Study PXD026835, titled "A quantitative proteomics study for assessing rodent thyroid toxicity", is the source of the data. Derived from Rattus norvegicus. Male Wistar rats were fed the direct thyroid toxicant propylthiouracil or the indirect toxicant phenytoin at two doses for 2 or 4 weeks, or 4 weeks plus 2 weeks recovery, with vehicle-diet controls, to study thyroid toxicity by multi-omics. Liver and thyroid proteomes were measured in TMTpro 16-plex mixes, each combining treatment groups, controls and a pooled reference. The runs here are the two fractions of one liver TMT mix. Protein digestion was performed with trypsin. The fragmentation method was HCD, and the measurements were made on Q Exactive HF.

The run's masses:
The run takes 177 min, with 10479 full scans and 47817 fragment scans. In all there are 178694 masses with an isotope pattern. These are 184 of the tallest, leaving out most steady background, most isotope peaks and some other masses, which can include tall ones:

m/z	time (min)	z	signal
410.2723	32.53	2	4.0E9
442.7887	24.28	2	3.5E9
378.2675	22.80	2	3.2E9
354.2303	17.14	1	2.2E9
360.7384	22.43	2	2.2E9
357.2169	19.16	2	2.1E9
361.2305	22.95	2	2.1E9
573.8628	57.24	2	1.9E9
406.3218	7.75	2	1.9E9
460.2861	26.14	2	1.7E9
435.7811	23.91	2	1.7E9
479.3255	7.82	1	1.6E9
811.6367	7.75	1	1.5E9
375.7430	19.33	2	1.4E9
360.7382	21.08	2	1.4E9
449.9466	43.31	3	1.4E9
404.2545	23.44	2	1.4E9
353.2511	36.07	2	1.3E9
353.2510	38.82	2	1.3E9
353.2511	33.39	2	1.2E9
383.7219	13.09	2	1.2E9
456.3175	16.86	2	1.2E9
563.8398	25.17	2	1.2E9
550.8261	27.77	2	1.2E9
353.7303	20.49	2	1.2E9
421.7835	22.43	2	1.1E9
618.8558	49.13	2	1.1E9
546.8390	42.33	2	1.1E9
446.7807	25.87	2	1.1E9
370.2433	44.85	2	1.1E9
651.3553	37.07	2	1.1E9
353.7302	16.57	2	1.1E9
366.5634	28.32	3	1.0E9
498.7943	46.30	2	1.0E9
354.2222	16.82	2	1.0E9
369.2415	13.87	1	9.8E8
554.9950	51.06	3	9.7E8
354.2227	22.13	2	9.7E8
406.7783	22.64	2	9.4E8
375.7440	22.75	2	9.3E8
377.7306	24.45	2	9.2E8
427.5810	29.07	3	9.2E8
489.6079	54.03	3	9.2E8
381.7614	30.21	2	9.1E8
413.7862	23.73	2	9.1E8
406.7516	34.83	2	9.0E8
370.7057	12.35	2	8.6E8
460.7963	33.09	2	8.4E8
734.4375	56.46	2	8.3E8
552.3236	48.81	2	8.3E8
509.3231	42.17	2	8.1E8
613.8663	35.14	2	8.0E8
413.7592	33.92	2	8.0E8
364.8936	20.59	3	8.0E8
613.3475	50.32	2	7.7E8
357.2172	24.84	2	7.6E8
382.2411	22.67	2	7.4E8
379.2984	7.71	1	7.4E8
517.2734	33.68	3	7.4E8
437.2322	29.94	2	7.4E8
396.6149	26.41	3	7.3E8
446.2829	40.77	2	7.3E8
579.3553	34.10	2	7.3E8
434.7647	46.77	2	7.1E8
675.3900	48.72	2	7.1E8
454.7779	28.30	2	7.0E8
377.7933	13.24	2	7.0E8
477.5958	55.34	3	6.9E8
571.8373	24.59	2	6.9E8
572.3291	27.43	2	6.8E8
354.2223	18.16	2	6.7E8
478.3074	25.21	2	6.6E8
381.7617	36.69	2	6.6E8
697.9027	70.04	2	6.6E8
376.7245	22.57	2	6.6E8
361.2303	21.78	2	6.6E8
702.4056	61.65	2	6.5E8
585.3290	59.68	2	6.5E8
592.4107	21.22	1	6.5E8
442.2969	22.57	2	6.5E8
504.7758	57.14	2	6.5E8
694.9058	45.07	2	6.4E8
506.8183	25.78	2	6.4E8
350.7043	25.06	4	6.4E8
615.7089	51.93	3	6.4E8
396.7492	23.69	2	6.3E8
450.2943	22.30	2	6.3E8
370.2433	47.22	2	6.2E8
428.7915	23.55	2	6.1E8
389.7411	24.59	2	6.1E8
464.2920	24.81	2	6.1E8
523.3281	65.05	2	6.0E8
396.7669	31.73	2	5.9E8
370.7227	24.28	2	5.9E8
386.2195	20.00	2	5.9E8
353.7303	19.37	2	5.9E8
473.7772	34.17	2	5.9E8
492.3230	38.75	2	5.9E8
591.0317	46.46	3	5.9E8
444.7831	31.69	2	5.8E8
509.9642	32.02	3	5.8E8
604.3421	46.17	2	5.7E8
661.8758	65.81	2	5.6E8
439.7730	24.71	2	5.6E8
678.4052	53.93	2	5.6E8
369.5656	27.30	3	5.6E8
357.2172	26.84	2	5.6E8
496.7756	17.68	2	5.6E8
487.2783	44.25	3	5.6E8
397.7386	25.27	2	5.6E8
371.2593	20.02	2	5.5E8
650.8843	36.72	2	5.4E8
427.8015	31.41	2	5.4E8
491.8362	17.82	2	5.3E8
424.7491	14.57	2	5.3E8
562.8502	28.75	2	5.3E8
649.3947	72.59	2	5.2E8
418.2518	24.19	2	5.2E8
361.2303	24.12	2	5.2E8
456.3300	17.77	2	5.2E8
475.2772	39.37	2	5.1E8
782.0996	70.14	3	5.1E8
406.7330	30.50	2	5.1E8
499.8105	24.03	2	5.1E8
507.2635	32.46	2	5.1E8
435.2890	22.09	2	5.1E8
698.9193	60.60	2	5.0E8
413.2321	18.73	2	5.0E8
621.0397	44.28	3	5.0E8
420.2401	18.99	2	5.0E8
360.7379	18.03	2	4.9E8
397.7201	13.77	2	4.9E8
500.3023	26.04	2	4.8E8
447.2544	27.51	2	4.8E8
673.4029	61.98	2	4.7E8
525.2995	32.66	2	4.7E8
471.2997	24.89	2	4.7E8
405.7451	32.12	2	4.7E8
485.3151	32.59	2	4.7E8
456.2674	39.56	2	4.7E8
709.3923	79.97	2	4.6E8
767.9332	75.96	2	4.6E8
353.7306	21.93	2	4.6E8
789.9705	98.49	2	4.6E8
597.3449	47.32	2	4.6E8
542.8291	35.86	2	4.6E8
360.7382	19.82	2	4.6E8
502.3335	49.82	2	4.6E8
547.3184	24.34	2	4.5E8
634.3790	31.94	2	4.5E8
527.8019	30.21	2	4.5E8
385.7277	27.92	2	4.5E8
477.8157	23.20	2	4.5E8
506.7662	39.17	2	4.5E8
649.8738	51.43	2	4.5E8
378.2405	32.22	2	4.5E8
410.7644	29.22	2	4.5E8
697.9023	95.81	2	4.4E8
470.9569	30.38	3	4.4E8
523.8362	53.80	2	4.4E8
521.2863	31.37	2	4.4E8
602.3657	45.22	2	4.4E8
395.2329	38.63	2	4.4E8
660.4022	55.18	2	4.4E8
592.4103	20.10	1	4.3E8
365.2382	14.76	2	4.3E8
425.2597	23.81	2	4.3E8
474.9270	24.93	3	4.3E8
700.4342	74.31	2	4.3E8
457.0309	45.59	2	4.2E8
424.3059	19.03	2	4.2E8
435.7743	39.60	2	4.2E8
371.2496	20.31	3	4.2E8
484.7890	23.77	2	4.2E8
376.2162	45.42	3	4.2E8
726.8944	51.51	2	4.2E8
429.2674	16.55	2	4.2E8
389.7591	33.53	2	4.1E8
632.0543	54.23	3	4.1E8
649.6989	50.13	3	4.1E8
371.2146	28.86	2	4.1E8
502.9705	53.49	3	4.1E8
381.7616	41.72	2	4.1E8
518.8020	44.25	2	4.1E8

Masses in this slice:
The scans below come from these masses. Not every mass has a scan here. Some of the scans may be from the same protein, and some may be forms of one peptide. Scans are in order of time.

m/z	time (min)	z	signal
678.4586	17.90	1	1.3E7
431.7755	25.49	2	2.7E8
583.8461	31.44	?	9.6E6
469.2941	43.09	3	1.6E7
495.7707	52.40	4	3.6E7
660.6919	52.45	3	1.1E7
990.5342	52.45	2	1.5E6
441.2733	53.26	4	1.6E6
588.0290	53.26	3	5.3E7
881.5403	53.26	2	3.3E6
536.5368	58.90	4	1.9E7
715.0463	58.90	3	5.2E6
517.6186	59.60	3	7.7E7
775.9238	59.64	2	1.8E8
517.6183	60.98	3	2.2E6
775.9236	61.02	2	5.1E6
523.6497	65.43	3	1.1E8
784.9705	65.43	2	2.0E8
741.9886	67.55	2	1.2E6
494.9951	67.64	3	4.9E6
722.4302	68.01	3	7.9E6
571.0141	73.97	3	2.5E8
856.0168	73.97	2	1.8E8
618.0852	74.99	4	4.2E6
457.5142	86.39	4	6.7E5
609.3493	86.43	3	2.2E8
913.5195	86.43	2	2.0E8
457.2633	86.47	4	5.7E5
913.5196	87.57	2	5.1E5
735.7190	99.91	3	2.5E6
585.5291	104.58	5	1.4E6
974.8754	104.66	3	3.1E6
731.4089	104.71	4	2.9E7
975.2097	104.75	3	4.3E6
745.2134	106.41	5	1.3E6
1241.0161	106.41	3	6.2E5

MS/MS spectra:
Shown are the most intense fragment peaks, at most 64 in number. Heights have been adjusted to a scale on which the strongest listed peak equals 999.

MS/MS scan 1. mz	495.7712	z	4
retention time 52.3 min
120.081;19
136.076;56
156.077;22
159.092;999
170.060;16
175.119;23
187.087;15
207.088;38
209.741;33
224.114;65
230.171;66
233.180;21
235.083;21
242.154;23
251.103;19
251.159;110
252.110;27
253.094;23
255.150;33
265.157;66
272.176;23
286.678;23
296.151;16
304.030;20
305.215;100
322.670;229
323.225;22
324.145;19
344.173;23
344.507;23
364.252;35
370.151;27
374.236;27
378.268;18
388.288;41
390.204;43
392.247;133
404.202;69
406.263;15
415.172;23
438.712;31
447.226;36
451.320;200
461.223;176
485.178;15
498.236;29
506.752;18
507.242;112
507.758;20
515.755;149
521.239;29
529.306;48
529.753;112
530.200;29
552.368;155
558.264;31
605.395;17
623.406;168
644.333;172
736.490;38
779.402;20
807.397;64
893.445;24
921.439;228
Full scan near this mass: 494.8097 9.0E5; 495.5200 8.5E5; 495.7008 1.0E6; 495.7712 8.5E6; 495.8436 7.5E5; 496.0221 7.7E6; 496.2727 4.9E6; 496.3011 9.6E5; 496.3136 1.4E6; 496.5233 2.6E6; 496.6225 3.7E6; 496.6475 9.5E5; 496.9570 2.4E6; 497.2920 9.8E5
What it could be:
1. [TMTpro]-SHDYNHWLATK[TMTpro] | 99%
From: Carbamoyl-phosphate synthase [ammonia], mitochondrial (Cps1, P07756)
Assignments:
imm. Y 136.08
imm. W 159.09
int(NH-CO) 224.11
int(NH) 252.11
int(HD) 253.09
b2++ 265.16
int(HW-CO) 296.15
intact tag 305.22
b3++ 322.67
int(HW) 324.15
a1+ 364.25
b1+ 392.25
b4++ 404.20
int(YNH) 415.17
y1+ 451.32
b5++ 461.22
b6-NH3++ 521.24
b2+ 529.31
b6++ 529.75
int(HDYN) 530.20
y2+ 552.37
y3-H2O+ 605.40
y3+ 623.41
b3+ 644.33
y4+ 736.49
a4+ 779.40
b4+ 807.40
a5+ 893.45
b5+ 921.44

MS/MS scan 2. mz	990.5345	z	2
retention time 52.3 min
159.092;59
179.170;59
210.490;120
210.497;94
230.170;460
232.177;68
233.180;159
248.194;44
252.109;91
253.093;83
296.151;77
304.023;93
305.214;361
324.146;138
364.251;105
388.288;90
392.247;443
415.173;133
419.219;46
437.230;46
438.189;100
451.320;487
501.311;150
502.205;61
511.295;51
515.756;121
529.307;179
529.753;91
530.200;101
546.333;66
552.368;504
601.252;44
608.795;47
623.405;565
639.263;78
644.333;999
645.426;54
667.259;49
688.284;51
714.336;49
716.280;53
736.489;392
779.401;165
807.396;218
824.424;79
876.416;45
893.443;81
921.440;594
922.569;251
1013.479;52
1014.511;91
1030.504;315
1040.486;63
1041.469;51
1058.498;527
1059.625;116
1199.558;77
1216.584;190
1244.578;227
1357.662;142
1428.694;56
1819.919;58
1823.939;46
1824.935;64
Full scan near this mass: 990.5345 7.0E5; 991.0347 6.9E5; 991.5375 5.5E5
Same neutral mass as scan 1, at another charge and at about the same time. Shared peaks include that scan's b3+, b4+, b5+, b6++, y1+, y2+, y3+ and y4+.
What it could be:
1. [TMTpro]-SHDYNHWLATK[TMTpro] | 99%
From: Carbamoyl-phosphate synthase [ammonia], mitochondrial (Cps1, P07756)
Assignments:
imm. W 159.09
int(NH) 252.11
int(HD) 253.09
int(HW-CO) 296.15
intact tag 305.21
int(HW) 324.15
a1+ 364.25
b1+ 392.25
int(YNH) 415.17
int(HWL) 437.23
int(NHW) 438.19
y1+ 451.32
a2+ 501.31
b2-H2O+ 511.30
b2+ 529.31
b6++ 529.75
int(HDYN) 530.20
y2+ 552.37
int(YNHW) 601.25
y3+ 623.41
b3+ 644.33
y4+ 736.49
a4+ 779.40
b4+ 807.40
a5+ 893.44
b5+ 921.44
y5+ 922.57
a6+ 1030.50
b6-H2O+ 1040.49
b6-NH3+ 1041.47
b6+ 1058.50
y6+ 1059.63
a7+ 1216.58
b7+ 1244.58
b8+ 1357.66
b9+ 1428.69

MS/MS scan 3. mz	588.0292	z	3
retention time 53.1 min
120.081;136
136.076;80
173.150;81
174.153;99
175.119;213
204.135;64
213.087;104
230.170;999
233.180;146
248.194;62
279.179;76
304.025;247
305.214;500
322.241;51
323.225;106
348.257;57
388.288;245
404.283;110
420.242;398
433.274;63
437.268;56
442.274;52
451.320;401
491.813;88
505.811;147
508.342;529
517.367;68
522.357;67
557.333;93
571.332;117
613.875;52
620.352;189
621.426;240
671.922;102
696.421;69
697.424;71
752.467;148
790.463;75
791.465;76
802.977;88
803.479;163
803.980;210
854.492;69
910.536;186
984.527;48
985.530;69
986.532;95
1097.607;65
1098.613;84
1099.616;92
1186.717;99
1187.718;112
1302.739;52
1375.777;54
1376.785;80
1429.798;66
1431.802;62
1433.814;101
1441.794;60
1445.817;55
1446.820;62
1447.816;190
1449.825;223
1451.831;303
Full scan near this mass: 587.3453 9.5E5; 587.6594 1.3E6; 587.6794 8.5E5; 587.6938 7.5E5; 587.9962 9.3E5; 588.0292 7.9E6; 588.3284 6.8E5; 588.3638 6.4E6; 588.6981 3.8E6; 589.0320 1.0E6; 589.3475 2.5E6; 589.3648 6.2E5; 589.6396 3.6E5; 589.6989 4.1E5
What it could be:
1. [TMTpro]-DK[TMTpro]GTMLGK[TMTpro] | 99%
From: Carbamoyl-phosphate synthase [ammonia], mitochondrial (Cps1, P07756)
Assignments:
intact tag 305.21
b1+ 420.24
y1+ 451.32
b4++ 505.81
y2+ 508.34
b5++ 571.33
y3+ 621.43
y7++ 671.92
y4+ 752.47
y6+ 910.54

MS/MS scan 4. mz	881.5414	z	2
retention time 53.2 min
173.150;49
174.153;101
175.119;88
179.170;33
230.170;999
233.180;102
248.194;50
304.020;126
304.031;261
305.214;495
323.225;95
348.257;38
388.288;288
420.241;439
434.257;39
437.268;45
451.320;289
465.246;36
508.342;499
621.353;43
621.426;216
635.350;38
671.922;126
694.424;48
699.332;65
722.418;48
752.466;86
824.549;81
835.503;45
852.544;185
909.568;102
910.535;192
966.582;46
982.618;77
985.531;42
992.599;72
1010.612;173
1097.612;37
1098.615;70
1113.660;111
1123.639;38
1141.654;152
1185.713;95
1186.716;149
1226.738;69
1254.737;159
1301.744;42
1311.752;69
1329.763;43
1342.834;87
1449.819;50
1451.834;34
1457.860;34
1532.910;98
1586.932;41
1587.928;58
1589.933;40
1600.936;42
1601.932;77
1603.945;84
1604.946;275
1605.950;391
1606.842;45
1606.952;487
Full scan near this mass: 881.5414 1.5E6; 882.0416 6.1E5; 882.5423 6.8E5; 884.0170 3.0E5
The same neutral mass as scan 3, at another charge and at about the same time. Shared peaks include that scan's b1+, y1+, y2+, y3+, y4+, y6+ and y7++.
What it could be:
1. [TMTpro]-DK[TMTpro]GTMLGK[TMTpro] | 99%
From: Carbamoyl-phosphate synthase [ammonia], mitochondrial (Cps1, P07756)
Assignments:
intact tag 305.21
b1+ 420.24
y1+ 451.32
y2+ 508.34
y3+ 621.43
y7++ 671.92
int(K[TMTpro]GTM) 722.42
y4+ 752.47
a2+ 824.55
b2+ 852.54
b3+ 909.57
y6+ 910.54
a4+ 982.62
b4-H2O+ 992.60
b4+ 1010.61
a5+ 1113.66
b5-H2O+ 1123.64
b5+ 1141.65
a6+ 1226.74
b6+ 1254.74
b7+ 1311.75
y7+ 1342.83

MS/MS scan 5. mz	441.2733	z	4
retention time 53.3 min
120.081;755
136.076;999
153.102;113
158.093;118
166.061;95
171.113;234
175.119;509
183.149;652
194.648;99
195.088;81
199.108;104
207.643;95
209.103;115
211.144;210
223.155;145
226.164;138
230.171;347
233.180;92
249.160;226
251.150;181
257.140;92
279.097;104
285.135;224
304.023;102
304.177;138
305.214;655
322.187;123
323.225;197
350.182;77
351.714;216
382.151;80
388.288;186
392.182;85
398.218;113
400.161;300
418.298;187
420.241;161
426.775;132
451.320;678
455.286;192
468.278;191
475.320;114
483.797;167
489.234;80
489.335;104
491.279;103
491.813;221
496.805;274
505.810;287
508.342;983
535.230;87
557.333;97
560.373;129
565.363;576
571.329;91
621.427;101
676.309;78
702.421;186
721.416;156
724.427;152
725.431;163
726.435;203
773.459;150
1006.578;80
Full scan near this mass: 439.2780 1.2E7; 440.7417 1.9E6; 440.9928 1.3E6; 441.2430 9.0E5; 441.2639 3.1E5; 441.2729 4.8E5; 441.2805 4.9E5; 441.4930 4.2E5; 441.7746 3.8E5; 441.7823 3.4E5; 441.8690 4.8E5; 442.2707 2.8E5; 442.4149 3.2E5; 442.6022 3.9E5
Same neutral mass as scan 3, in a different charge state and at about the same time. Shared peaks include that scan's b1+, b4++, b5++, y1+, y2+ and y3+.
What it could be:
1. [TMTpro]-DK[TMTpro]GTMLGK[TMTpro] | 99%
From: Carbamoyl-phosphate synthase [ammonia], mitochondrial (Cps1, P07756)
Assignments:
y1++ 226.16
intact tag 305.21
b1+ 420.24
b2++ 426.78
y1+ 451.32
b3++ 455.29
b4-H2O++ 496.81
b4++ 505.81
y2+ 508.34
b5++ 571.33
y3+ 621.43

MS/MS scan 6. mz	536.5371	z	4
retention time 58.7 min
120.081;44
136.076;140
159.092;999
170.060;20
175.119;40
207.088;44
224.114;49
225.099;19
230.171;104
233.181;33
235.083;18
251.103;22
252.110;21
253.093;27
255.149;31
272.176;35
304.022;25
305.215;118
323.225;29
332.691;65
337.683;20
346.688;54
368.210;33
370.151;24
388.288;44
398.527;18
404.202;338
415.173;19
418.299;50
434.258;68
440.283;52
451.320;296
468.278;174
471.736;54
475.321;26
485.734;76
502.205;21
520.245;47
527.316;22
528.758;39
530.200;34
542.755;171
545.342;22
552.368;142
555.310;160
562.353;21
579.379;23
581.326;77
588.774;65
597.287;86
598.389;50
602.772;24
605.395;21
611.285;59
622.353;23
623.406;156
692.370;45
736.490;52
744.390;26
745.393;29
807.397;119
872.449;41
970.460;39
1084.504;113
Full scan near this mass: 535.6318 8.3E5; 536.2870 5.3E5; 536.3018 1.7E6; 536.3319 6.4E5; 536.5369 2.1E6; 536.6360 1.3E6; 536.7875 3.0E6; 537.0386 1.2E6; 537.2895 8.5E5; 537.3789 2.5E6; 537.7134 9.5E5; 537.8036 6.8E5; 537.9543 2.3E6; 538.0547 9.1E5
Relative to scan 1, the neutral mass is about 163.06 Da heavier. The peaks in common include scan 1's y1+, y2+, y3+ and y4+. Shifted by that mass, divided by the ion's charge: scan 1's b1+ to 555.31 (b2+ here), b2+ to 692.37 (b3+ here), b2++ to 346.69 (b3++ here), b3+ to 807.40 (b4+ here), b3++ to 404.20 (b4++ here).
What it could be:
1. [TMTpro]-YSHDYNHWLATK[TMTpro] | 99%
From: Carbamoyl-phosphate synthase [ammonia], mitochondrial (Cps1, P07756)
Assignments:
imm. Y 136.08
imm. W 159.09
int(SH-H2O) 207.09
int(NH-CO) 224.11
int(SH) 225.10
int(NH) 252.11
int(HD) 253.09
intact tag 305.22
b3-H2O++ 337.68
b3++ 346.69
b4++ 404.20
int(YNH) 415.17
a1+ 440.28
y1+ 451.32
b1+ 468.28
b5++ 485.73
a2+ 527.32
int(HDYN) 530.20
b6++ 542.76
y2+ 552.37
b2+ 555.31
b7-NH3++ 602.77
y3-H2O+ 605.40
b7++ 611.29
y3+ 623.41
b3+ 692.37
y4+ 736.49
b4+ 807.40
b5+ 970.46
b6+ 1084.50

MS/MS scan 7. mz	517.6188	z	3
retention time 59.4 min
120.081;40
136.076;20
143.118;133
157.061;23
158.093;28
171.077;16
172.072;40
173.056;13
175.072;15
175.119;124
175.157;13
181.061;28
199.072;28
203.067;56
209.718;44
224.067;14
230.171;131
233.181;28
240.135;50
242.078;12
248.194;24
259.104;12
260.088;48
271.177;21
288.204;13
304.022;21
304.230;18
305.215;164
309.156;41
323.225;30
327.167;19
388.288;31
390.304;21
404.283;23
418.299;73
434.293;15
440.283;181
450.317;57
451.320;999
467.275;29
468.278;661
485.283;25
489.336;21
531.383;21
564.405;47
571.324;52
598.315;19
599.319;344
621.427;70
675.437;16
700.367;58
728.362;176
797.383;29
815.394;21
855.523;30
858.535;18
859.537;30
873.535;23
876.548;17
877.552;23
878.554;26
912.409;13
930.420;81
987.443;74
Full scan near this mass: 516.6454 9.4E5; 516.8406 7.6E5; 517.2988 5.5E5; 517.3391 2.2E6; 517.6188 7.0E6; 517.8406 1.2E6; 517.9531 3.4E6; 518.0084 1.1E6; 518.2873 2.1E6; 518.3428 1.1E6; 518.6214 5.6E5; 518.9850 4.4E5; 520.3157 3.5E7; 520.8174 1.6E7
What it could be:
1. [TMTpro]-YMESDGIK[TMTpro] | 99%
From: Carbamoyl-phosphate synthase [ammonia], mitochondrial (Cps1, P07756)
Assignments:
imm. Y 136.08
int(DG) 173.06
int(SD-CO) 175.07
int(SD) 203.07
int(SDG-H2O) 242.08
int(SDG) 260.09
intact tag 305.22
y1-NH3+ 434.29
a1+ 440.28
y1+ 451.32
b1+ 468.28
y2+ 564.41
a2+ 571.32
b2+ 599.32
y3+ 621.43
a3+ 700.37
b3+ 728.36
b4-H2O+ 797.38
b4+ 815.39
b5-H2O+ 912.41
b5+ 930.42
b6+ 987.44

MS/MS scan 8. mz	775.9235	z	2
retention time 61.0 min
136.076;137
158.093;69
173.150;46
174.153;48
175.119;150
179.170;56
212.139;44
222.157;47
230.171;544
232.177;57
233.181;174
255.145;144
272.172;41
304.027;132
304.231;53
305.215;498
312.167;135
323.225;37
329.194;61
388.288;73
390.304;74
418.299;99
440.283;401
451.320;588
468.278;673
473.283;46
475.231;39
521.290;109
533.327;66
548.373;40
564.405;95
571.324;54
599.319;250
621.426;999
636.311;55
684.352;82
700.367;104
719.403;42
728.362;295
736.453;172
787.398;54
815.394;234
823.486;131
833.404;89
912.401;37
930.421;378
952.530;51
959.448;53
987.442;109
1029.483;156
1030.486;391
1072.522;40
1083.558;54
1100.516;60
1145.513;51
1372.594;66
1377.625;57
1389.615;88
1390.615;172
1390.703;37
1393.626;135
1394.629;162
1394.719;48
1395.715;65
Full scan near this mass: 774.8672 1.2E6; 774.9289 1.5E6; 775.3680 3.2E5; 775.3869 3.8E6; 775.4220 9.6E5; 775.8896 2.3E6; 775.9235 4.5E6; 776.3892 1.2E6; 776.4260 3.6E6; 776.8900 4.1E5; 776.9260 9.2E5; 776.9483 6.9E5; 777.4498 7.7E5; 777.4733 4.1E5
The same neutral mass as scan 7, at another charge, but 2 min later. Recurring here: scan 7's b2+, b3+, b4+, b5+, b6+, y1+, y2+ and y3+.
What it could be:
1. [TMTpro]-YMESDGIK[TMTpro] | 99%
From: Carbamoyl-phosphate synthase [ammonia], mitochondrial (Cps1, P07756)
Assignments:
imm. Y 136.08
intact tag 305.22
a1+ 440.28
y1+ 451.32
b1+ 468.28
y2+ 564.41
a2+ 571.32
b2+ 599.32
y3+ 621.43
a3+ 700.37
b3+ 728.36
y4+ 736.45
a4+ 787.40
b4+ 815.39
y5+ 823.49
b5+ 930.42
y6+ 952.53
a6+ 959.45
b6+ 987.44
Probable second peptide in the scan: [TMTpro]-TDYMVGSYGPR, 2+, precursor 775.39. Ions: y1+ 175.12, y2+ 272.17, y3+ 329.19, b2+ 521.29, y6+ 636.31, b3+ 684.35, y9+ 1029.48

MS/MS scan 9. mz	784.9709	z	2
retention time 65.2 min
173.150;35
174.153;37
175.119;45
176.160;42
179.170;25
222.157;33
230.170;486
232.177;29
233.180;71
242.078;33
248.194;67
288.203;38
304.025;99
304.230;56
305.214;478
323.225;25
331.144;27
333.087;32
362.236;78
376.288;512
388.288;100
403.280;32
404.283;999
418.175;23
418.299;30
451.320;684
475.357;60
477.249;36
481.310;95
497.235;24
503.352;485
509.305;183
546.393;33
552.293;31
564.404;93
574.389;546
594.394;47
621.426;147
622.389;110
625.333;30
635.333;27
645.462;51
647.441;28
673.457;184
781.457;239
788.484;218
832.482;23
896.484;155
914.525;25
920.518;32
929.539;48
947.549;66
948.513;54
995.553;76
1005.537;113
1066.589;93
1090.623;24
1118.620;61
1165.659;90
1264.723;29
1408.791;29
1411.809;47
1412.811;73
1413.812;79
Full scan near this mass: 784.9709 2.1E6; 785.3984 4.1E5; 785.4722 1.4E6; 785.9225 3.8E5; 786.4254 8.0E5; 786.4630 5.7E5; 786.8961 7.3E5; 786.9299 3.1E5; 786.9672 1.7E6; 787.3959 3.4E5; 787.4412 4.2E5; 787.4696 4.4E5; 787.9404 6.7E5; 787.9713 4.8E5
What it could be:
1. [TMTpro]-VVAVDC[Carbamidomethyl]GIK[TMTpro] | 99%
From: Carbamoyl-phosphate synthase [ammonia], mitochondrial (Cps1, P07756)
Assignments:
intact tag 305.21
int(C[Carbamidomethyl]GI) 331.14
int(DC[Carbamidomethyl]G) 333.09
a1+ 376.29
b1+ 404.28
y1+ 451.32
a2+ 475.36
b2+ 503.35
a3+ 546.39
y2+ 564.40
b3+ 574.39
y3+ 621.43
a4+ 645.46
b4+ 673.46
y4+ 781.46
b5+ 788.48
y5+ 896.48
a6+ 920.52
b6+ 948.51
y6+ 995.55
b7+ 1005.54
y7+ 1066.59
a8+ 1090.62
b8+ 1118.62
y8+ 1165.66

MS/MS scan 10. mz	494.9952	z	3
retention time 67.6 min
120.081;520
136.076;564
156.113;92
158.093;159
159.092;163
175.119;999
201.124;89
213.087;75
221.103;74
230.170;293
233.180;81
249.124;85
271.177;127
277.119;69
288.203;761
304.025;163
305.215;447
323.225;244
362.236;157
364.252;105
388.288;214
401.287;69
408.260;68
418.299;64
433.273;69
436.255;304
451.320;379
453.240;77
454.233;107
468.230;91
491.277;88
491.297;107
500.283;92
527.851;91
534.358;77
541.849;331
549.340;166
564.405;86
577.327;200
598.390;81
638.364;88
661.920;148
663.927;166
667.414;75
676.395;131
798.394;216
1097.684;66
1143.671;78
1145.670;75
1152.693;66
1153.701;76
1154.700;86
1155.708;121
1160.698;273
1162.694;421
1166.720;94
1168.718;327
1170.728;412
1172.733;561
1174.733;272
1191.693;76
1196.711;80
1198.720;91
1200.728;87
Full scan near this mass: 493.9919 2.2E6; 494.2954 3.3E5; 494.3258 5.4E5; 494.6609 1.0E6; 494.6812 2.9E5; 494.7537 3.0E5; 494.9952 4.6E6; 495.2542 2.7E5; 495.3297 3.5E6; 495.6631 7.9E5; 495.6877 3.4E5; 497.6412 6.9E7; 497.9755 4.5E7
What it could be:
1. [TMTpro]-MLTK[TMTpro]IIR | 98%
From: Carbamoyl-phosphate synthase [ammonia], mitochondrial (Cps1, P07756)
Assignments:
y1-NH3+ 158.09
y1+ 175.12
y2-NH3+ 271.18
y2+ 288.20
intact tag 305.22
y3+ 401.29
a1+ 408.26
b1+ 436.26
b4++ 541.85
b2+ 549.34
b5++ 598.39

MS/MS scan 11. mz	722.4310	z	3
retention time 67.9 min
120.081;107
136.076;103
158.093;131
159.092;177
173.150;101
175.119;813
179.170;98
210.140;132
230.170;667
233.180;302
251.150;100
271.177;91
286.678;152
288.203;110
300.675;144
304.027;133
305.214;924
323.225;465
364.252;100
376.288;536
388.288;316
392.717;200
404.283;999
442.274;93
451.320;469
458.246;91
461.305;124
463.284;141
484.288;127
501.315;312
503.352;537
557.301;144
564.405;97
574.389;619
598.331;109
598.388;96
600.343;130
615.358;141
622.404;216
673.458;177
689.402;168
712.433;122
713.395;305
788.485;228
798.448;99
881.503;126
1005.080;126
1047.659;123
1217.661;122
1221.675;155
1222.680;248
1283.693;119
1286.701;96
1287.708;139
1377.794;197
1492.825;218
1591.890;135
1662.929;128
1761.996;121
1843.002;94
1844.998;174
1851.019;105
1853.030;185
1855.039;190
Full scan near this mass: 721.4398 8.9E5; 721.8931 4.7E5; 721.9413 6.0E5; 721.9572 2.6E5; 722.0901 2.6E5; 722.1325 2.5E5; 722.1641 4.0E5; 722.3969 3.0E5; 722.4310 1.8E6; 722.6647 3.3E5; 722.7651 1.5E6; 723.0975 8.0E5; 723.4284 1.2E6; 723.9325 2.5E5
Relative to scan 9, this peptide measures about 596.34 Da heavier. Shared peaks include that scan's b1+, b2+, b3+, b4+ and b5+. Shifted by that mass: scan 9's y1+ to 1047.66 (y6+ here), y4+ to 1377.79 (y9+ here), y5+ to 1492.83 (y10+ here), y6+ to 1591.89 (y11+ here), y7+ to 1662.93 (y12+ here).
What it could be:
1. [TMTpro]-VVAVDC[Carbamidomethyl]GIK[TMTpro]NNVIR | 99%
From: Carbamoyl-phosphate synthase [ammonia], mitochondrial (Cps1, P07756)
Assignments:
y1-NH3+ 158.09
y1+ 175.12
y2-NH3+ 271.18
y2+ 288.20
intact tag 305.21
a1+ 376.29
b1+ 404.28
y4-NH3+ 484.29
y4+ 501.32
b2+ 503.35
b3+ 574.39
y5-NH3+ 598.33
y5+ 615.36
b4+ 673.46
y9++ 689.40
b5+ 788.49
y13++ 881.50
y6+ 1047.66
y9+ 1377.79
y10+ 1492.83
y11+ 1591.89
y12+ 1662.93
y13+ 1762.00

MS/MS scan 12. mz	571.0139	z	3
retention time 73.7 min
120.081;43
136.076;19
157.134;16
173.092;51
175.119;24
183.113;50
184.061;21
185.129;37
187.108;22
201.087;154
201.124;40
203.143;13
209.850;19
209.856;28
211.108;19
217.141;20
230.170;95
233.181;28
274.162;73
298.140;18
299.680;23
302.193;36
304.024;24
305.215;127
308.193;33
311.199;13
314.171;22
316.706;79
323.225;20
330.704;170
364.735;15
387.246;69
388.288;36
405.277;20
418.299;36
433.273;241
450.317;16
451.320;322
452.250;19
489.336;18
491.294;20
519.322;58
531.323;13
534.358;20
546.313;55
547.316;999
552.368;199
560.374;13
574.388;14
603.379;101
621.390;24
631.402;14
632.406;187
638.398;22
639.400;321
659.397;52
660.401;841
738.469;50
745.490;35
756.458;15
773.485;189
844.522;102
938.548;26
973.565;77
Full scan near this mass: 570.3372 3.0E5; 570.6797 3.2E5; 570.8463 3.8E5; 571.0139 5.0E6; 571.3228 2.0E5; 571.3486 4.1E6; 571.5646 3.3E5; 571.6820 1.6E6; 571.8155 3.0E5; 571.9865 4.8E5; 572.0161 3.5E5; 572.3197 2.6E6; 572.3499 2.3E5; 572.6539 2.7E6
What it could be:
1. [TMTpro]-QNLIAEVSTK[TMTpro] | 99%
From: Carbamoyl-phosphate synthase [ammonia], mitochondrial (Cps1, P07756)
Assignments:
int(IA-CO) 157.13
int(AE-CO) 173.09
int(IA) 185.13
int(VS) 187.11
int(AE) 201.09
intact tag 305.22
y3-H2O++ 311.20
int(IAE) 314.17
a1+ 405.28
b1+ 433.27
y1+ 451.32
a2+ 519.32
y2-H2O+ 534.36
b2+ 547.32
y2+ 552.37
y3-H2O+ 621.39
a3+ 632.41
y3+ 639.40
b3+ 660.40
y4+ 738.47
a4+ 745.49
b4-NH3+ 756.46
b4+ 773.49
b5+ 844.52
y6+ 938.55
b6+ 973.57

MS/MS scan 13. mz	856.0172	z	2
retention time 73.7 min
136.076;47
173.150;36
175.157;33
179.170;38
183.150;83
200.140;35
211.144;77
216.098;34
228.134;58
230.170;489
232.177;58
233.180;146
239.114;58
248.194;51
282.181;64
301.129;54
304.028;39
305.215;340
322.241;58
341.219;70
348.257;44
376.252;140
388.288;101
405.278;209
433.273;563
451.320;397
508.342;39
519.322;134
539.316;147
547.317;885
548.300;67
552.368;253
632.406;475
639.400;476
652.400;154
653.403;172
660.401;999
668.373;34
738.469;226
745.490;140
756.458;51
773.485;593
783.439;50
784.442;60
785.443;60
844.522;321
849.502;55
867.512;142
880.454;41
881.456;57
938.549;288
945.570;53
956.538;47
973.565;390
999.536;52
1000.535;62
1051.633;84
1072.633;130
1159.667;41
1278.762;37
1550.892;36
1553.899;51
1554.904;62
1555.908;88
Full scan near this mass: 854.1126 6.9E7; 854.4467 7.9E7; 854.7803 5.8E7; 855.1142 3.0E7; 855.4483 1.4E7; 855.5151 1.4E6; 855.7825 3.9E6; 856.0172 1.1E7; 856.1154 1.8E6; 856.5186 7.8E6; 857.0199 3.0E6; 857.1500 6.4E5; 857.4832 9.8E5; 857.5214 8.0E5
The same neutral mass as scan 12, in a different charge state and at about the same time. Shared peaks include that scan's b4+, b5+, b6+, y1+, y2+, y3+, y4+ and y6+.
What it could be:
1. [TMTpro]-QNLIAEVSTK[TMTpro] | 99%
From: Carbamoyl-phosphate synthase [ammonia], mitochondrial (Cps1, P07756)
Assignments:
int(NL-CO) 200.14
int(NL) 228.13
intact tag 305.22
int(NLI) 341.22
a1+ 405.28
b1+ 433.27
y1+ 451.32
a2+ 519.32
b2+ 547.32
y2+ 552.37
a3+ 632.41
y3+ 639.40
b3+ 660.40
y4+ 738.47
a4+ 745.49
b4-NH3+ 756.46
b4+ 773.49
b5+ 844.52
y5-H2O+ 849.50
y5+ 867.51
y6+ 938.55
a6+ 945.57
b6-NH3+ 956.54
b6+ 973.57
y7+ 1051.63
b7+ 1072.63
b8+ 1159.67
y9+ 1278.76

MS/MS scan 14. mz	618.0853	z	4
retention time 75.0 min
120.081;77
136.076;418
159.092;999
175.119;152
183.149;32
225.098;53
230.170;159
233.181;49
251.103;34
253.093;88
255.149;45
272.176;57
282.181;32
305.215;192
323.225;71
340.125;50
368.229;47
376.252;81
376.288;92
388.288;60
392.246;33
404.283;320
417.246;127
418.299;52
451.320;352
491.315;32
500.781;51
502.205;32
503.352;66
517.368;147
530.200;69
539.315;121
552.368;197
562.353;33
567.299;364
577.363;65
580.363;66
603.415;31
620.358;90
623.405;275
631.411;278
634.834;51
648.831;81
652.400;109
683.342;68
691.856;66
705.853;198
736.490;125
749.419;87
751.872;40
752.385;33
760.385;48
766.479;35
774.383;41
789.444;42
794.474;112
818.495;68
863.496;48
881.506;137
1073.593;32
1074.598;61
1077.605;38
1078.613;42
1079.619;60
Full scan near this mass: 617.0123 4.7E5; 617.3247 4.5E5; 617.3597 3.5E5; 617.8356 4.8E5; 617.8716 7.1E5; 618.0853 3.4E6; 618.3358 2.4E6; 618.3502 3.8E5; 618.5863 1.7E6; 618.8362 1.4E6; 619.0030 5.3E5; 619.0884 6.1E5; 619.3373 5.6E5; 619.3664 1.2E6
Compared with scan 6, the neutral mass is about 326.19 Da heavier. The peaks in common include scan 6's y1+, y2+, y3+ and y4+. Shifted by that mass, divided by the ion's charge: scan 6's b1+ to 794.47 (b4+ here), b2+ to 881.51 (b5+ here), b4++ to 567.30 (b7++ here), b5++ to 648.83 (b8++ here), b6++ to 705.85 (b9++ here).
What it could be:
1. [TMTpro]-VLNYSHDYNHWLATK[TMTpro] | 99%
From: Carbamoyl-phosphate synthase [ammonia], mitochondrial (Cps1, P07756)
Assignments:
imm. Y 136.08
imm. W 159.09
int(SH) 225.10
int(YS) 251.10
int(HD) 253.09
intact tag 305.22
int(SHD) 340.13
a1+ 376.29
b1+ 404.28
y1+ 451.32
b6-H2O++ 500.78
int(NYSH) 502.21
b2+ 517.37
int(HDYN) 530.20
y2+ 552.37
b7++ 567.30
a3+ 603.42
y3+ 623.41
b3+ 631.41
b8++ 648.83
b9++ 705.85
y4+ 736.49
a4+ 766.48
b10++ 774.38
b4+ 794.47
b5-H2O+ 863.50
b5+ 881.51

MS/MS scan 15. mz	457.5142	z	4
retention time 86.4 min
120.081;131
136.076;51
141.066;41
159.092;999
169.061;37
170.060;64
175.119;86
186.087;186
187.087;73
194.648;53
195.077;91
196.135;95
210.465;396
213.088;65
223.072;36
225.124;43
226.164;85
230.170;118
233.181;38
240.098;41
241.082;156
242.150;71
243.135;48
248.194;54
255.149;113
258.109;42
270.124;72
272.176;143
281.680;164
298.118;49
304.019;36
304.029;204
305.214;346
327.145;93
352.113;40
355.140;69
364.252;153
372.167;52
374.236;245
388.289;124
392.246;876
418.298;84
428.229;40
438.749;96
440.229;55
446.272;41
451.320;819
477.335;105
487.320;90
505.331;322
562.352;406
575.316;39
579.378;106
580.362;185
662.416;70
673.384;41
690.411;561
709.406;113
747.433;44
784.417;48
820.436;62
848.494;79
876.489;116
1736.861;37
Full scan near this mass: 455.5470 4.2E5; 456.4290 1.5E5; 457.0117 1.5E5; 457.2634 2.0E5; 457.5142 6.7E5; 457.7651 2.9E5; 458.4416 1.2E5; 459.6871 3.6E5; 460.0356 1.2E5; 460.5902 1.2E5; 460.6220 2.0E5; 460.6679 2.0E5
What it could be:
1. [TMTpro]-SLGQWLQEEK[TMTpro] as its M+1 isotope | 99%
From: Carbamoyl-phosphate synthase [ammonia], mitochondrial (Cps1, P07756)
Assignments:
imm. W 159.09
int(GQ) 186.09
y1++ 226.16
int(QE-H2O) 240.10
int(LQ) 242.15
int(QE) 258.11
y2-H2O++ 281.68
intact tag 305.21
a1+ 364.25
int(GQW) 372.17
b1+ 392.25
int(QWL) 428.23
y1+ 451.32
a2+ 477.34
b2-H2O+ 487.32
b2+ 505.33
b3+ 562.35
y2+ 580.36
a4+ 662.42
b4-NH3+ 673.38
b4+ 690.41
y3+ 709.41
y4-NH3+ 820.44
a5+ 848.49
b5+ 876.49

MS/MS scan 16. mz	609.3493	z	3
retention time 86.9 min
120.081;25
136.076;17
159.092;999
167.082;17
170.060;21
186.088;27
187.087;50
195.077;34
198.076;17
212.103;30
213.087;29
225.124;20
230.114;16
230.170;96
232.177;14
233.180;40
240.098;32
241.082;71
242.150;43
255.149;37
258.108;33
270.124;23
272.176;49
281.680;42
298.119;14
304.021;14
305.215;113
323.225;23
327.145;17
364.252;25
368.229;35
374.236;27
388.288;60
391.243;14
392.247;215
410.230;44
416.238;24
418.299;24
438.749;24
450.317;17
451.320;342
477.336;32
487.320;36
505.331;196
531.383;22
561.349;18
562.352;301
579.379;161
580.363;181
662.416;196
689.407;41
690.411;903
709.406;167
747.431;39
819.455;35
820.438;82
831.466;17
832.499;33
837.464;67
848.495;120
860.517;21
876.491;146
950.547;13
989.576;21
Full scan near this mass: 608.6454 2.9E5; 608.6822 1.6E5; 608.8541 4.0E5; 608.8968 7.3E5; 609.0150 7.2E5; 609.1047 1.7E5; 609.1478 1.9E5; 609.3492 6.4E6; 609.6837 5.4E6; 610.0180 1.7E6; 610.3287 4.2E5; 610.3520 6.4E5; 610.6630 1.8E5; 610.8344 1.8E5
What it could be:
1. [TMTpro]-SLGQWLQEEK[TMTpro] | 99%
From: Carbamoyl-phosphate synthase [ammonia], mitochondrial (Cps1, P07756)
Assignments:
imm. W 159.09
int(GQ) 186.09
int(QE-CO) 230.11
int(QE-H2O) 240.10
int(LQ) 242.15
int(QE) 258.11
y2-H2O++ 281.68
intact tag 305.22
a1+ 364.25
b1+ 392.25
y4-H2O++ 410.23
y1+ 451.32
a2+ 477.34
b2-H2O+ 487.32
b2+ 505.33
b3+ 562.35
y2+ 580.36
a4+ 662.42
b4+ 690.41
y3+ 709.41
y4-H2O+ 819.46
y4-NH3+ 820.44
y4+ 837.46
a5+ 848.50
b5+ 876.49
y5+ 950.55
b6+ 989.58

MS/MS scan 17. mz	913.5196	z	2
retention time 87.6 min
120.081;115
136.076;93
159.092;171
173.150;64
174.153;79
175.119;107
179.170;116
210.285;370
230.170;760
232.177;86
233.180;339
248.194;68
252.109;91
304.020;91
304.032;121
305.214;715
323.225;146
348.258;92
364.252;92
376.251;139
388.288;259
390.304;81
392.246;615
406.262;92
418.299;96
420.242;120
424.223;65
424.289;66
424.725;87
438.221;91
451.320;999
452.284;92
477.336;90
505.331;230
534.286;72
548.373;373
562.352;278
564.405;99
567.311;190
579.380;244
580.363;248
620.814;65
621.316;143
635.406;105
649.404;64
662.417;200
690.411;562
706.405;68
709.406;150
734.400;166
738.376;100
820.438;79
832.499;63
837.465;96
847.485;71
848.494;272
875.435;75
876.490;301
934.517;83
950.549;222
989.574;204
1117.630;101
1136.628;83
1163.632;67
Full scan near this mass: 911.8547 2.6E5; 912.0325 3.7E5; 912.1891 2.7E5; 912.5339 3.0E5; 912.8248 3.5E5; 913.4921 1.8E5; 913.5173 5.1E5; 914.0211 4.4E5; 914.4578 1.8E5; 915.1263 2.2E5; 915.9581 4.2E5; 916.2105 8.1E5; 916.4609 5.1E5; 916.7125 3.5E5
Same neutral mass as scan 16, at another charge. The peaks in common include that scan's b4+, b5+, b6+, y1+, y2+, y3+, y4+ and y5+.
What it could be:
1. [TMTpro]-SLGQWLQEEK[TMTpro] | 99%
From: Carbamoyl-phosphate synthase [ammonia], mitochondrial (Cps1, P07756)
Assignments:
imm. W 159.09
intact tag 305.21
a1+ 364.25
b1+ 392.25
y1+ 451.32
a2+ 477.34
b2+ 505.33
b3+ 562.35
y2+ 580.36
a4+ 662.42
b4+ 690.41
y3+ 709.41
y4-NH3+ 820.44
y4+ 837.47
a5+ 848.49
b5+ 876.49
y5+ 950.55
b6+ 989.57
b7+ 1117.63
y6+ 1136.63

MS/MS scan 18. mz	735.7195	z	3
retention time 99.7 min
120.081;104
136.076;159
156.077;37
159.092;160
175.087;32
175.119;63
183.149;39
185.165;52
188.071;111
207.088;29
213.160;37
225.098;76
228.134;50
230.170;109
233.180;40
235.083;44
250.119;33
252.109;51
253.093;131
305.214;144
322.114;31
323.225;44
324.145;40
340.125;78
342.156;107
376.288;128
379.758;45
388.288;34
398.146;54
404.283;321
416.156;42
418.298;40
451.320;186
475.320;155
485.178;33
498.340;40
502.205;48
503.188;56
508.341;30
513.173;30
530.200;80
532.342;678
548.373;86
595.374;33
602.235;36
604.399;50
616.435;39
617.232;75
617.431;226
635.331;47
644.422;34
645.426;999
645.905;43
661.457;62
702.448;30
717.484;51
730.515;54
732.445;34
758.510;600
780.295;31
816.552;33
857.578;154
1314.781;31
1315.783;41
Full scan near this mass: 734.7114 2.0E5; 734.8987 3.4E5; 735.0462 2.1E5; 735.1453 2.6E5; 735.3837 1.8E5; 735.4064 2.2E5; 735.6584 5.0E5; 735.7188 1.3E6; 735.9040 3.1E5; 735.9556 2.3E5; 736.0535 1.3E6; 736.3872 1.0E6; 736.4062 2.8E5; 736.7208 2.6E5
What it could be:
1. [TMTpro]-VAGLLVLNYSHDYNHW | 90%
From: Carbamoyl-phosphate synthase [ammonia], mitochondrial (Cps1, P07756)
Assignments:
imm. Y 136.08
imm. W 159.09
int(LV-CO) 185.17
int(SH-H2O) 207.09
int(LV) 213.16
int(SH) 225.10
int(LN) 228.13
int(NH) 252.11
int(HD) 253.09
intact tag 305.21
int(SHD-H2O) 322.11
y2-H2O+ 324.15
int(SHD) 340.13
y2+ 342.16
a1+ 376.29
b1+ 404.28
int(HDY) 416.16
b2+ 475.32
int(NYSH) 502.21
int(YSHD) 503.19
int(HDYN) 530.20
b3+ 532.34
y4-NH3+ 602.24
a4+ 617.43
b4+ 645.43
a5+ 730.52
b5+ 758.51
b6+ 857.58

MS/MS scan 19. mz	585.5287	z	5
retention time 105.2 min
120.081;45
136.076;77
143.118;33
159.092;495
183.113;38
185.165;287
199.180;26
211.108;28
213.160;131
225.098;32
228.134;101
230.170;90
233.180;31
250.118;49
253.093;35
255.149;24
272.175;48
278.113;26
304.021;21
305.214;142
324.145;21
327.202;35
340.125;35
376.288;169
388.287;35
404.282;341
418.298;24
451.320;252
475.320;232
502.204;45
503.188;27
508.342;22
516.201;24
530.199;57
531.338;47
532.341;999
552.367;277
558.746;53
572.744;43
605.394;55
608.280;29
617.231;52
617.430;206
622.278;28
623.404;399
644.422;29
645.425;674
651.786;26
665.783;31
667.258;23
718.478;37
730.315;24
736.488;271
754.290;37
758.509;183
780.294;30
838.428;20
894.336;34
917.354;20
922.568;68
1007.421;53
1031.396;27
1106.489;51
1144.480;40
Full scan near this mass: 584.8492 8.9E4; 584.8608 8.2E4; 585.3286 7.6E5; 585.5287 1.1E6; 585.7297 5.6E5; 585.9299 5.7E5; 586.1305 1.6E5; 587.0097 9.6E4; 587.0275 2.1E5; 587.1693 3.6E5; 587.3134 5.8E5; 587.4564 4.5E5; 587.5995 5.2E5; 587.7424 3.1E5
What it could be:
1. [TMTpro]-VAGLLVLNYSHDYNHWLATK[TMTpro] as its M+1 isotope | 98%
From: Carbamoyl-phosphate synthase [ammonia], mitochondrial (Cps1, P07756)
Assignments:
imm. Y 136.08
imm. W 159.09
int(LV-CO) 185.17
int(LV) 213.16
int(SH) 225.10
int(LN) 228.13
int(NY-CO) 250.12
int(HD) 253.09
int(NY) 278.11
intact tag 305.21
int(HW) 324.15
int(VLN) 327.20
int(SHD) 340.13
a1+ 376.29
b1+ 404.28
y1+ 451.32
b2+ 475.32
int(NYSH) 502.20
int(YSHD) 503.19
int(HDYN) 530.20
b3+ 532.34
y2+ 552.37
y3-H2O+ 605.39
a4+ 617.43
y3+ 623.40
b4+ 645.43
y4-H2O+ 718.48
y4+ 736.49
b5+ 758.51
y11++ 838.43
y5+ 922.57

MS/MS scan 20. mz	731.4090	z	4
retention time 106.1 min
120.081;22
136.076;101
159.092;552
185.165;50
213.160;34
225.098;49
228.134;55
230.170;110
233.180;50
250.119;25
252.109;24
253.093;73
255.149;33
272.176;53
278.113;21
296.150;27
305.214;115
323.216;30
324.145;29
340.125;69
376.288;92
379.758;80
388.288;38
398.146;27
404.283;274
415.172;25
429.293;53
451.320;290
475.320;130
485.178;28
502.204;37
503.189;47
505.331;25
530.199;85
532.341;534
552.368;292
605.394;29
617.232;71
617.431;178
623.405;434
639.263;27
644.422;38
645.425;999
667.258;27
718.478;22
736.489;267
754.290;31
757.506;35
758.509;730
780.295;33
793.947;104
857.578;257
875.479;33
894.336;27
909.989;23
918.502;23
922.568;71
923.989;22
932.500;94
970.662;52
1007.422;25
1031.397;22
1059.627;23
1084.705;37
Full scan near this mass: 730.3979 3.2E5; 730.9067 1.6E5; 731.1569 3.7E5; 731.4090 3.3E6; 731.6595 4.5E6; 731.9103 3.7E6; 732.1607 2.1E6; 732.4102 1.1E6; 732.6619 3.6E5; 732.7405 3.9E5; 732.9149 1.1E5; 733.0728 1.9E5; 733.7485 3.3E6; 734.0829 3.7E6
Relative to scan 14, the neutral mass is about 453.29 Da heavier. Recurring here: that scan's b1+, y1+, y2+, y3+ and y4+. Moved by the same mass, divided by the ion's charge: scan 14's b2+ to 970.66 (b7+ here), b3+ to 1084.71 (b8+ here), b7++ to 793.95 (b12++ here), b8++ to 875.48 (b13++ here), b9++ to 932.50 (b14++ here).
What it could be:
1. [TMTpro]-VAGLLVLNYSHDYNHWLATK[TMTpro] | 99%
From: Carbamoyl-phosphate synthase [ammonia], mitochondrial (Cps1, P07756)
Assignments:
imm. Y 136.08
imm. W 159.09
int(LV-CO) 185.17
int(LV) 213.16
int(SH) 225.10
int(LN) 228.13
int(NY-CO) 250.12
int(NH) 252.11
int(HD) 253.09
int(NY) 278.11
int(HW-CO) 296.15
intact tag 305.21
int(HW) 324.15
int(SHD) 340.13
a1+ 376.29
b1+ 404.28
int(YNH) 415.17
y1+ 451.32
b2+ 475.32
int(NYSH) 502.20
int(YSHD) 503.19
int(HDYN) 530.20
b3+ 532.34
y2+ 552.37
y3-H2O+ 605.39
a4+ 617.43
y3+ 623.41
b4+ 645.43
y4-H2O+ 718.48
y4+ 736.49
b5+ 758.51
b12++ 793.95
b6+ 857.58
b13++ 875.48
y5+ 922.57
b14-NH3++ 923.99
b14++ 932.50
b7+ 970.66
y6+ 1059.63
b8+ 1084.71

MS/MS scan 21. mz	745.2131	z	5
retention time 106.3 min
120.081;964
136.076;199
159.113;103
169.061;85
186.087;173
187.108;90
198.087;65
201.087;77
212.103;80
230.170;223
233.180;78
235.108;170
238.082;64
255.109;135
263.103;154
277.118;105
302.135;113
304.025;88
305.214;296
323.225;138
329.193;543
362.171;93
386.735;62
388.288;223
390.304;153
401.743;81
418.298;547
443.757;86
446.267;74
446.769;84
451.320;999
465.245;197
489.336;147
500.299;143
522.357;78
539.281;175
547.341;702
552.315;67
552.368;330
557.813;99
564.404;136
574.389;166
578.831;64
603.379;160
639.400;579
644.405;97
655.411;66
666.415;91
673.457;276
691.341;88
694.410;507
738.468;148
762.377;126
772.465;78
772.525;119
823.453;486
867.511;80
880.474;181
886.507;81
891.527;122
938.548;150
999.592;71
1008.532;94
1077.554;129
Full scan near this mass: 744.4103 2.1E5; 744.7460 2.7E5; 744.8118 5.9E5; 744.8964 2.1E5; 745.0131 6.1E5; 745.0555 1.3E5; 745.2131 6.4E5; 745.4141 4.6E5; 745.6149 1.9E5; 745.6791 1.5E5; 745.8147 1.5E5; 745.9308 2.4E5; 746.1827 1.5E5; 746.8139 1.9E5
What it could be:
1. [TMTpro]-IEFEGQSVDFVDPNK[TMTpro]QNLIAEVSTK[TMTpro] as its M+2 isotope | 95%
From: Carbamoyl-phosphate synthase [ammonia], mitochondrial (Cps1, P07756)
Assignments:
imm. F 120.08
int(SV-CO) 159.11
int(GQ) 186.09
int(SV) 187.11
int(AE) 201.09
int(PN) 212.10
int(DF-CO) 235.11
int(DF) 263.10
int(EF) 277.12
int(SVD) 302.14
intact tag 305.21
int(VDF) 362.17
a1+ 390.30
b1+ 418.30
y1+ 451.32
b2+ 547.34
y2+ 552.37
y3+ 639.40
int(PNK[TMTpro]) 644.41
a3+ 666.42
b3+ 694.41
y4+ 738.47
int(PNK[TMTpro]Q) 772.47
b4+ 823.45
y5+ 867.51
b5+ 880.47
int(PNK[TMTpro]QN) 886.51
y6+ 938.55
int(PNK[TMTpro]QNL) 999.59
b6+ 1008.53
b7-H2O+ 1077.55

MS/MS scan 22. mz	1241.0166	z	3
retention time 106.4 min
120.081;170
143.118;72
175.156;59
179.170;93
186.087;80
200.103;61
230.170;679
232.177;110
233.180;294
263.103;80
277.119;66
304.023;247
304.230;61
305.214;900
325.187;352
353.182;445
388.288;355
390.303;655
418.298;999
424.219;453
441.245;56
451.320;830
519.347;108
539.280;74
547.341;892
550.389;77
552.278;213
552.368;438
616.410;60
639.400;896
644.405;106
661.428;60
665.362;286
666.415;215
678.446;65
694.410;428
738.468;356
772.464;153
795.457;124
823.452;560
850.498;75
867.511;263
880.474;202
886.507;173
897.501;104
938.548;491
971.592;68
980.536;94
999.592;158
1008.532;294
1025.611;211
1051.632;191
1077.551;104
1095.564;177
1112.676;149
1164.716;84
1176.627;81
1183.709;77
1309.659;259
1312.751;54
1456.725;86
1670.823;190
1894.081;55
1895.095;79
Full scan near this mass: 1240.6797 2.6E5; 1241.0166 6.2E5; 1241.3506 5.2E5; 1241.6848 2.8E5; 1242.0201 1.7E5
What it could be:
1. [TMTpro]-IEFEGQSVDFVDPNK[TMTpro]QNLIAEVSTK[TMTpro] as its M+1 isotope | 99%
From: Carbamoyl-phosphate synthase [ammonia], mitochondrial (Cps1, P07756)
Assignments:
imm. F 120.08
int(GQ) 186.09
int(DF) 263.10
int(EF) 277.12
intact tag 305.21
a1+ 390.30
b1+ 418.30
y1+ 451.32
a2+ 519.35
b2+ 547.34
y2+ 552.37
y3+ 639.40
int(PNK[TMTpro]) 644.41
a3+ 666.42
b3+ 694.41
y4+ 738.47
int(PNK[TMTpro]Q) 772.46
a4+ 795.46
b4+ 823.45
y5+ 867.51
b5+ 880.47
int(PNK[TMTpro]QN) 886.51
y6+ 938.55
a6+ 980.54
int(PNK[TMTpro]QNL) 999.59
b6+ 1008.53
y13++ 1025.61
y7+ 1051.63
b7-H2O+ 1077.55
b7+ 1095.56
y8+ 1164.72
b8-H2O+ 1176.63
b9+ 1309.66
b10+ 1456.73
b12+ 1670.82

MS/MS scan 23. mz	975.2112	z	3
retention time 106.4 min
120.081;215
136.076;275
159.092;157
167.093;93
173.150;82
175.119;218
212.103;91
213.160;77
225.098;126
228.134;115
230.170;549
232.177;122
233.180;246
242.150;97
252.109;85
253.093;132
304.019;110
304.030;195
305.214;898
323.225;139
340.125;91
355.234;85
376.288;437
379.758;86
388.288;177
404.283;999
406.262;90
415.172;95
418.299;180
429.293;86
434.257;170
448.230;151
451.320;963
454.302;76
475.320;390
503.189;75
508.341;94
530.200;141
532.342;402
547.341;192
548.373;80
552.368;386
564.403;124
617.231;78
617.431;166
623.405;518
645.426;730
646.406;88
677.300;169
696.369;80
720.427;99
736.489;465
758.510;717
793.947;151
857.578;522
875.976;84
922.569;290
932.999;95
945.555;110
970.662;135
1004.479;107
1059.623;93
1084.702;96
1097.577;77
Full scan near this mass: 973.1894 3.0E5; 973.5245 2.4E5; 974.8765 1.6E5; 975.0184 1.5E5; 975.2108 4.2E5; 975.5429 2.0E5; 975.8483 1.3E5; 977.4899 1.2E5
What it could be:
1. [TMTpro]-VAGLLVLNYSHDYNHWLATK[TMTpro] as its M+1 isotope | 99%
From: Carbamoyl-phosphate synthase [ammonia], mitochondrial (Cps1, P07756)
Assignments:
imm. Y 136.08
imm. W 159.09
int(LV) 213.16
int(SH) 225.10
int(LN) 228.13
int(AGL) 242.15
int(NH) 252.11
int(HD) 253.09
intact tag 305.21
int(SHD) 340.13
int(AGLL) 355.23
a1+ 376.29
b1+ 404.28
int(YNH) 415.17
y1+ 451.32
b2+ 475.32
int(YSHD) 503.19
int(HDYN) 530.20
b3+ 532.34
y2+ 552.37
a4+ 617.43
y3+ 623.41
b4+ 645.43
y4+ 736.49
b5+ 758.51
b12++ 793.95
b6+ 857.58
y5+ 922.57
b7+ 970.66
y6+ 1059.62
b8+ 1084.70

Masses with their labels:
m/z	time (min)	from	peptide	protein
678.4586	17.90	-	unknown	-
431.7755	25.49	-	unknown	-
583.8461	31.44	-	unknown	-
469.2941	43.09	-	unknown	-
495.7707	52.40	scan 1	[TMTpro]-SHDYNHWLATK[TMTpro]	Cps1
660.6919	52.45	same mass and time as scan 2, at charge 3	[TMTpro]-SHDYNHWLATK[TMTpro]	Cps1
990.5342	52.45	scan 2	[TMTpro]-SHDYNHWLATK[TMTpro]	Cps1
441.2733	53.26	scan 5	[TMTpro]-DK[TMTpro]GTMLGK[TMTpro]	Cps1
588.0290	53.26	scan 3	[TMTpro]-DK[TMTpro]GTMLGK[TMTpro]	Cps1
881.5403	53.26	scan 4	[TMTpro]-DK[TMTpro]GTMLGK[TMTpro]	Cps1
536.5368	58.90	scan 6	[TMTpro]-YSHDYNHWLATK[TMTpro]	Cps1
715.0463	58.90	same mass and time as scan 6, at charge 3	[TMTpro]-YSHDYNHWLATK[TMTpro]	Cps1
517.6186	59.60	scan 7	[TMTpro]-YMESDGIK[TMTpro]	Cps1
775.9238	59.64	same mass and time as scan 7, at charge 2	[TMTpro]-YMESDGIK[TMTpro]	Cps1
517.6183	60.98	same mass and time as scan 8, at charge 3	[TMTpro]-YMESDGIK[TMTpro]	Cps1
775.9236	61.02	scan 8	[TMTpro]-YMESDGIK[TMTpro]	Cps1
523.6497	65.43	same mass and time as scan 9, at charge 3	[TMTpro]-VVAVDC[Carbamidomethyl]GIK[TMTpro]	Cps1
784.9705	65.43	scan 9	[TMTpro]-VVAVDC[Carbamidomethyl]GIK[TMTpro]	Cps1
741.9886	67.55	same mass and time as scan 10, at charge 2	[TMTpro]-MLTK[TMTpro]IIR	Cps1
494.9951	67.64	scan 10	[TMTpro]-MLTK[TMTpro]IIR	Cps1
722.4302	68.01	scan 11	[TMTpro]-VVAVDC[Carbamidomethyl]GIK[TMTpro]NNVIR	Cps1
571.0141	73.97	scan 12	[TMTpro]-QNLIAEVSTK[TMTpro]	Cps1
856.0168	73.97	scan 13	[TMTpro]-QNLIAEVSTK[TMTpro]	Cps1
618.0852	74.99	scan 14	[TMTpro]-VLNYSHDYNHWLATK[TMTpro]	Cps1
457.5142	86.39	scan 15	[TMTpro]-SLGQWLQEEK[TMTpro] as its M+1 isotope	Cps1
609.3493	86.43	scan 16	[TMTpro]-SLGQWLQEEK[TMTpro]	Cps1
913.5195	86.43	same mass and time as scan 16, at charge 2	[TMTpro]-SLGQWLQEEK[TMTpro]	Cps1
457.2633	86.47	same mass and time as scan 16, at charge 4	[TMTpro]-SLGQWLQEEK[TMTpro]	Cps1
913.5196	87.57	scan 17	[TMTpro]-SLGQWLQEEK[TMTpro]	Cps1
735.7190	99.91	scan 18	[TMTpro]-VAGLLVLNYSHDYNHW	Cps1
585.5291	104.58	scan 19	[TMTpro]-VAGLLVLNYSHDYNHWLATK[TMTpro] as its M+1 isotope	Cps1
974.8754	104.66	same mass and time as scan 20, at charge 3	[TMTpro]-VAGLLVLNYSHDYNHWLATK[TMTpro]	Cps1
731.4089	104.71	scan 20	[TMTpro]-VAGLLVLNYSHDYNHWLATK[TMTpro]	Cps1
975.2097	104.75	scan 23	[TMTpro]-VAGLLVLNYSHDYNHWLATK[TMTpro] as its M+1 isotope	Cps1
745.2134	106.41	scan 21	[TMTpro]-IEFEGQSVDFVDPNK[TMTpro]QNLIAEVSTK[TMTpro] as its M+2 isotope	Cps1
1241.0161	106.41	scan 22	[TMTpro]-IEFEGQSVDFVDPNK[TMTpro]QNLIAEVSTK[TMTpro] as its M+1 isotope	Cps1

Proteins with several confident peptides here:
- Scans 1, 2, 3, 4, 5, 6, 7, 8, 9, 10, 11, 12, 13, 14, 15, 16, 17, 18, 19, 20, 21, 22 and 23: 13 peptides of Carbamoyl-phosphate synthase [ammonia], mitochondrial (Cps1, P07756). These scans cover residues 120-157, 168-207 and 220-233 of its 1500 residues.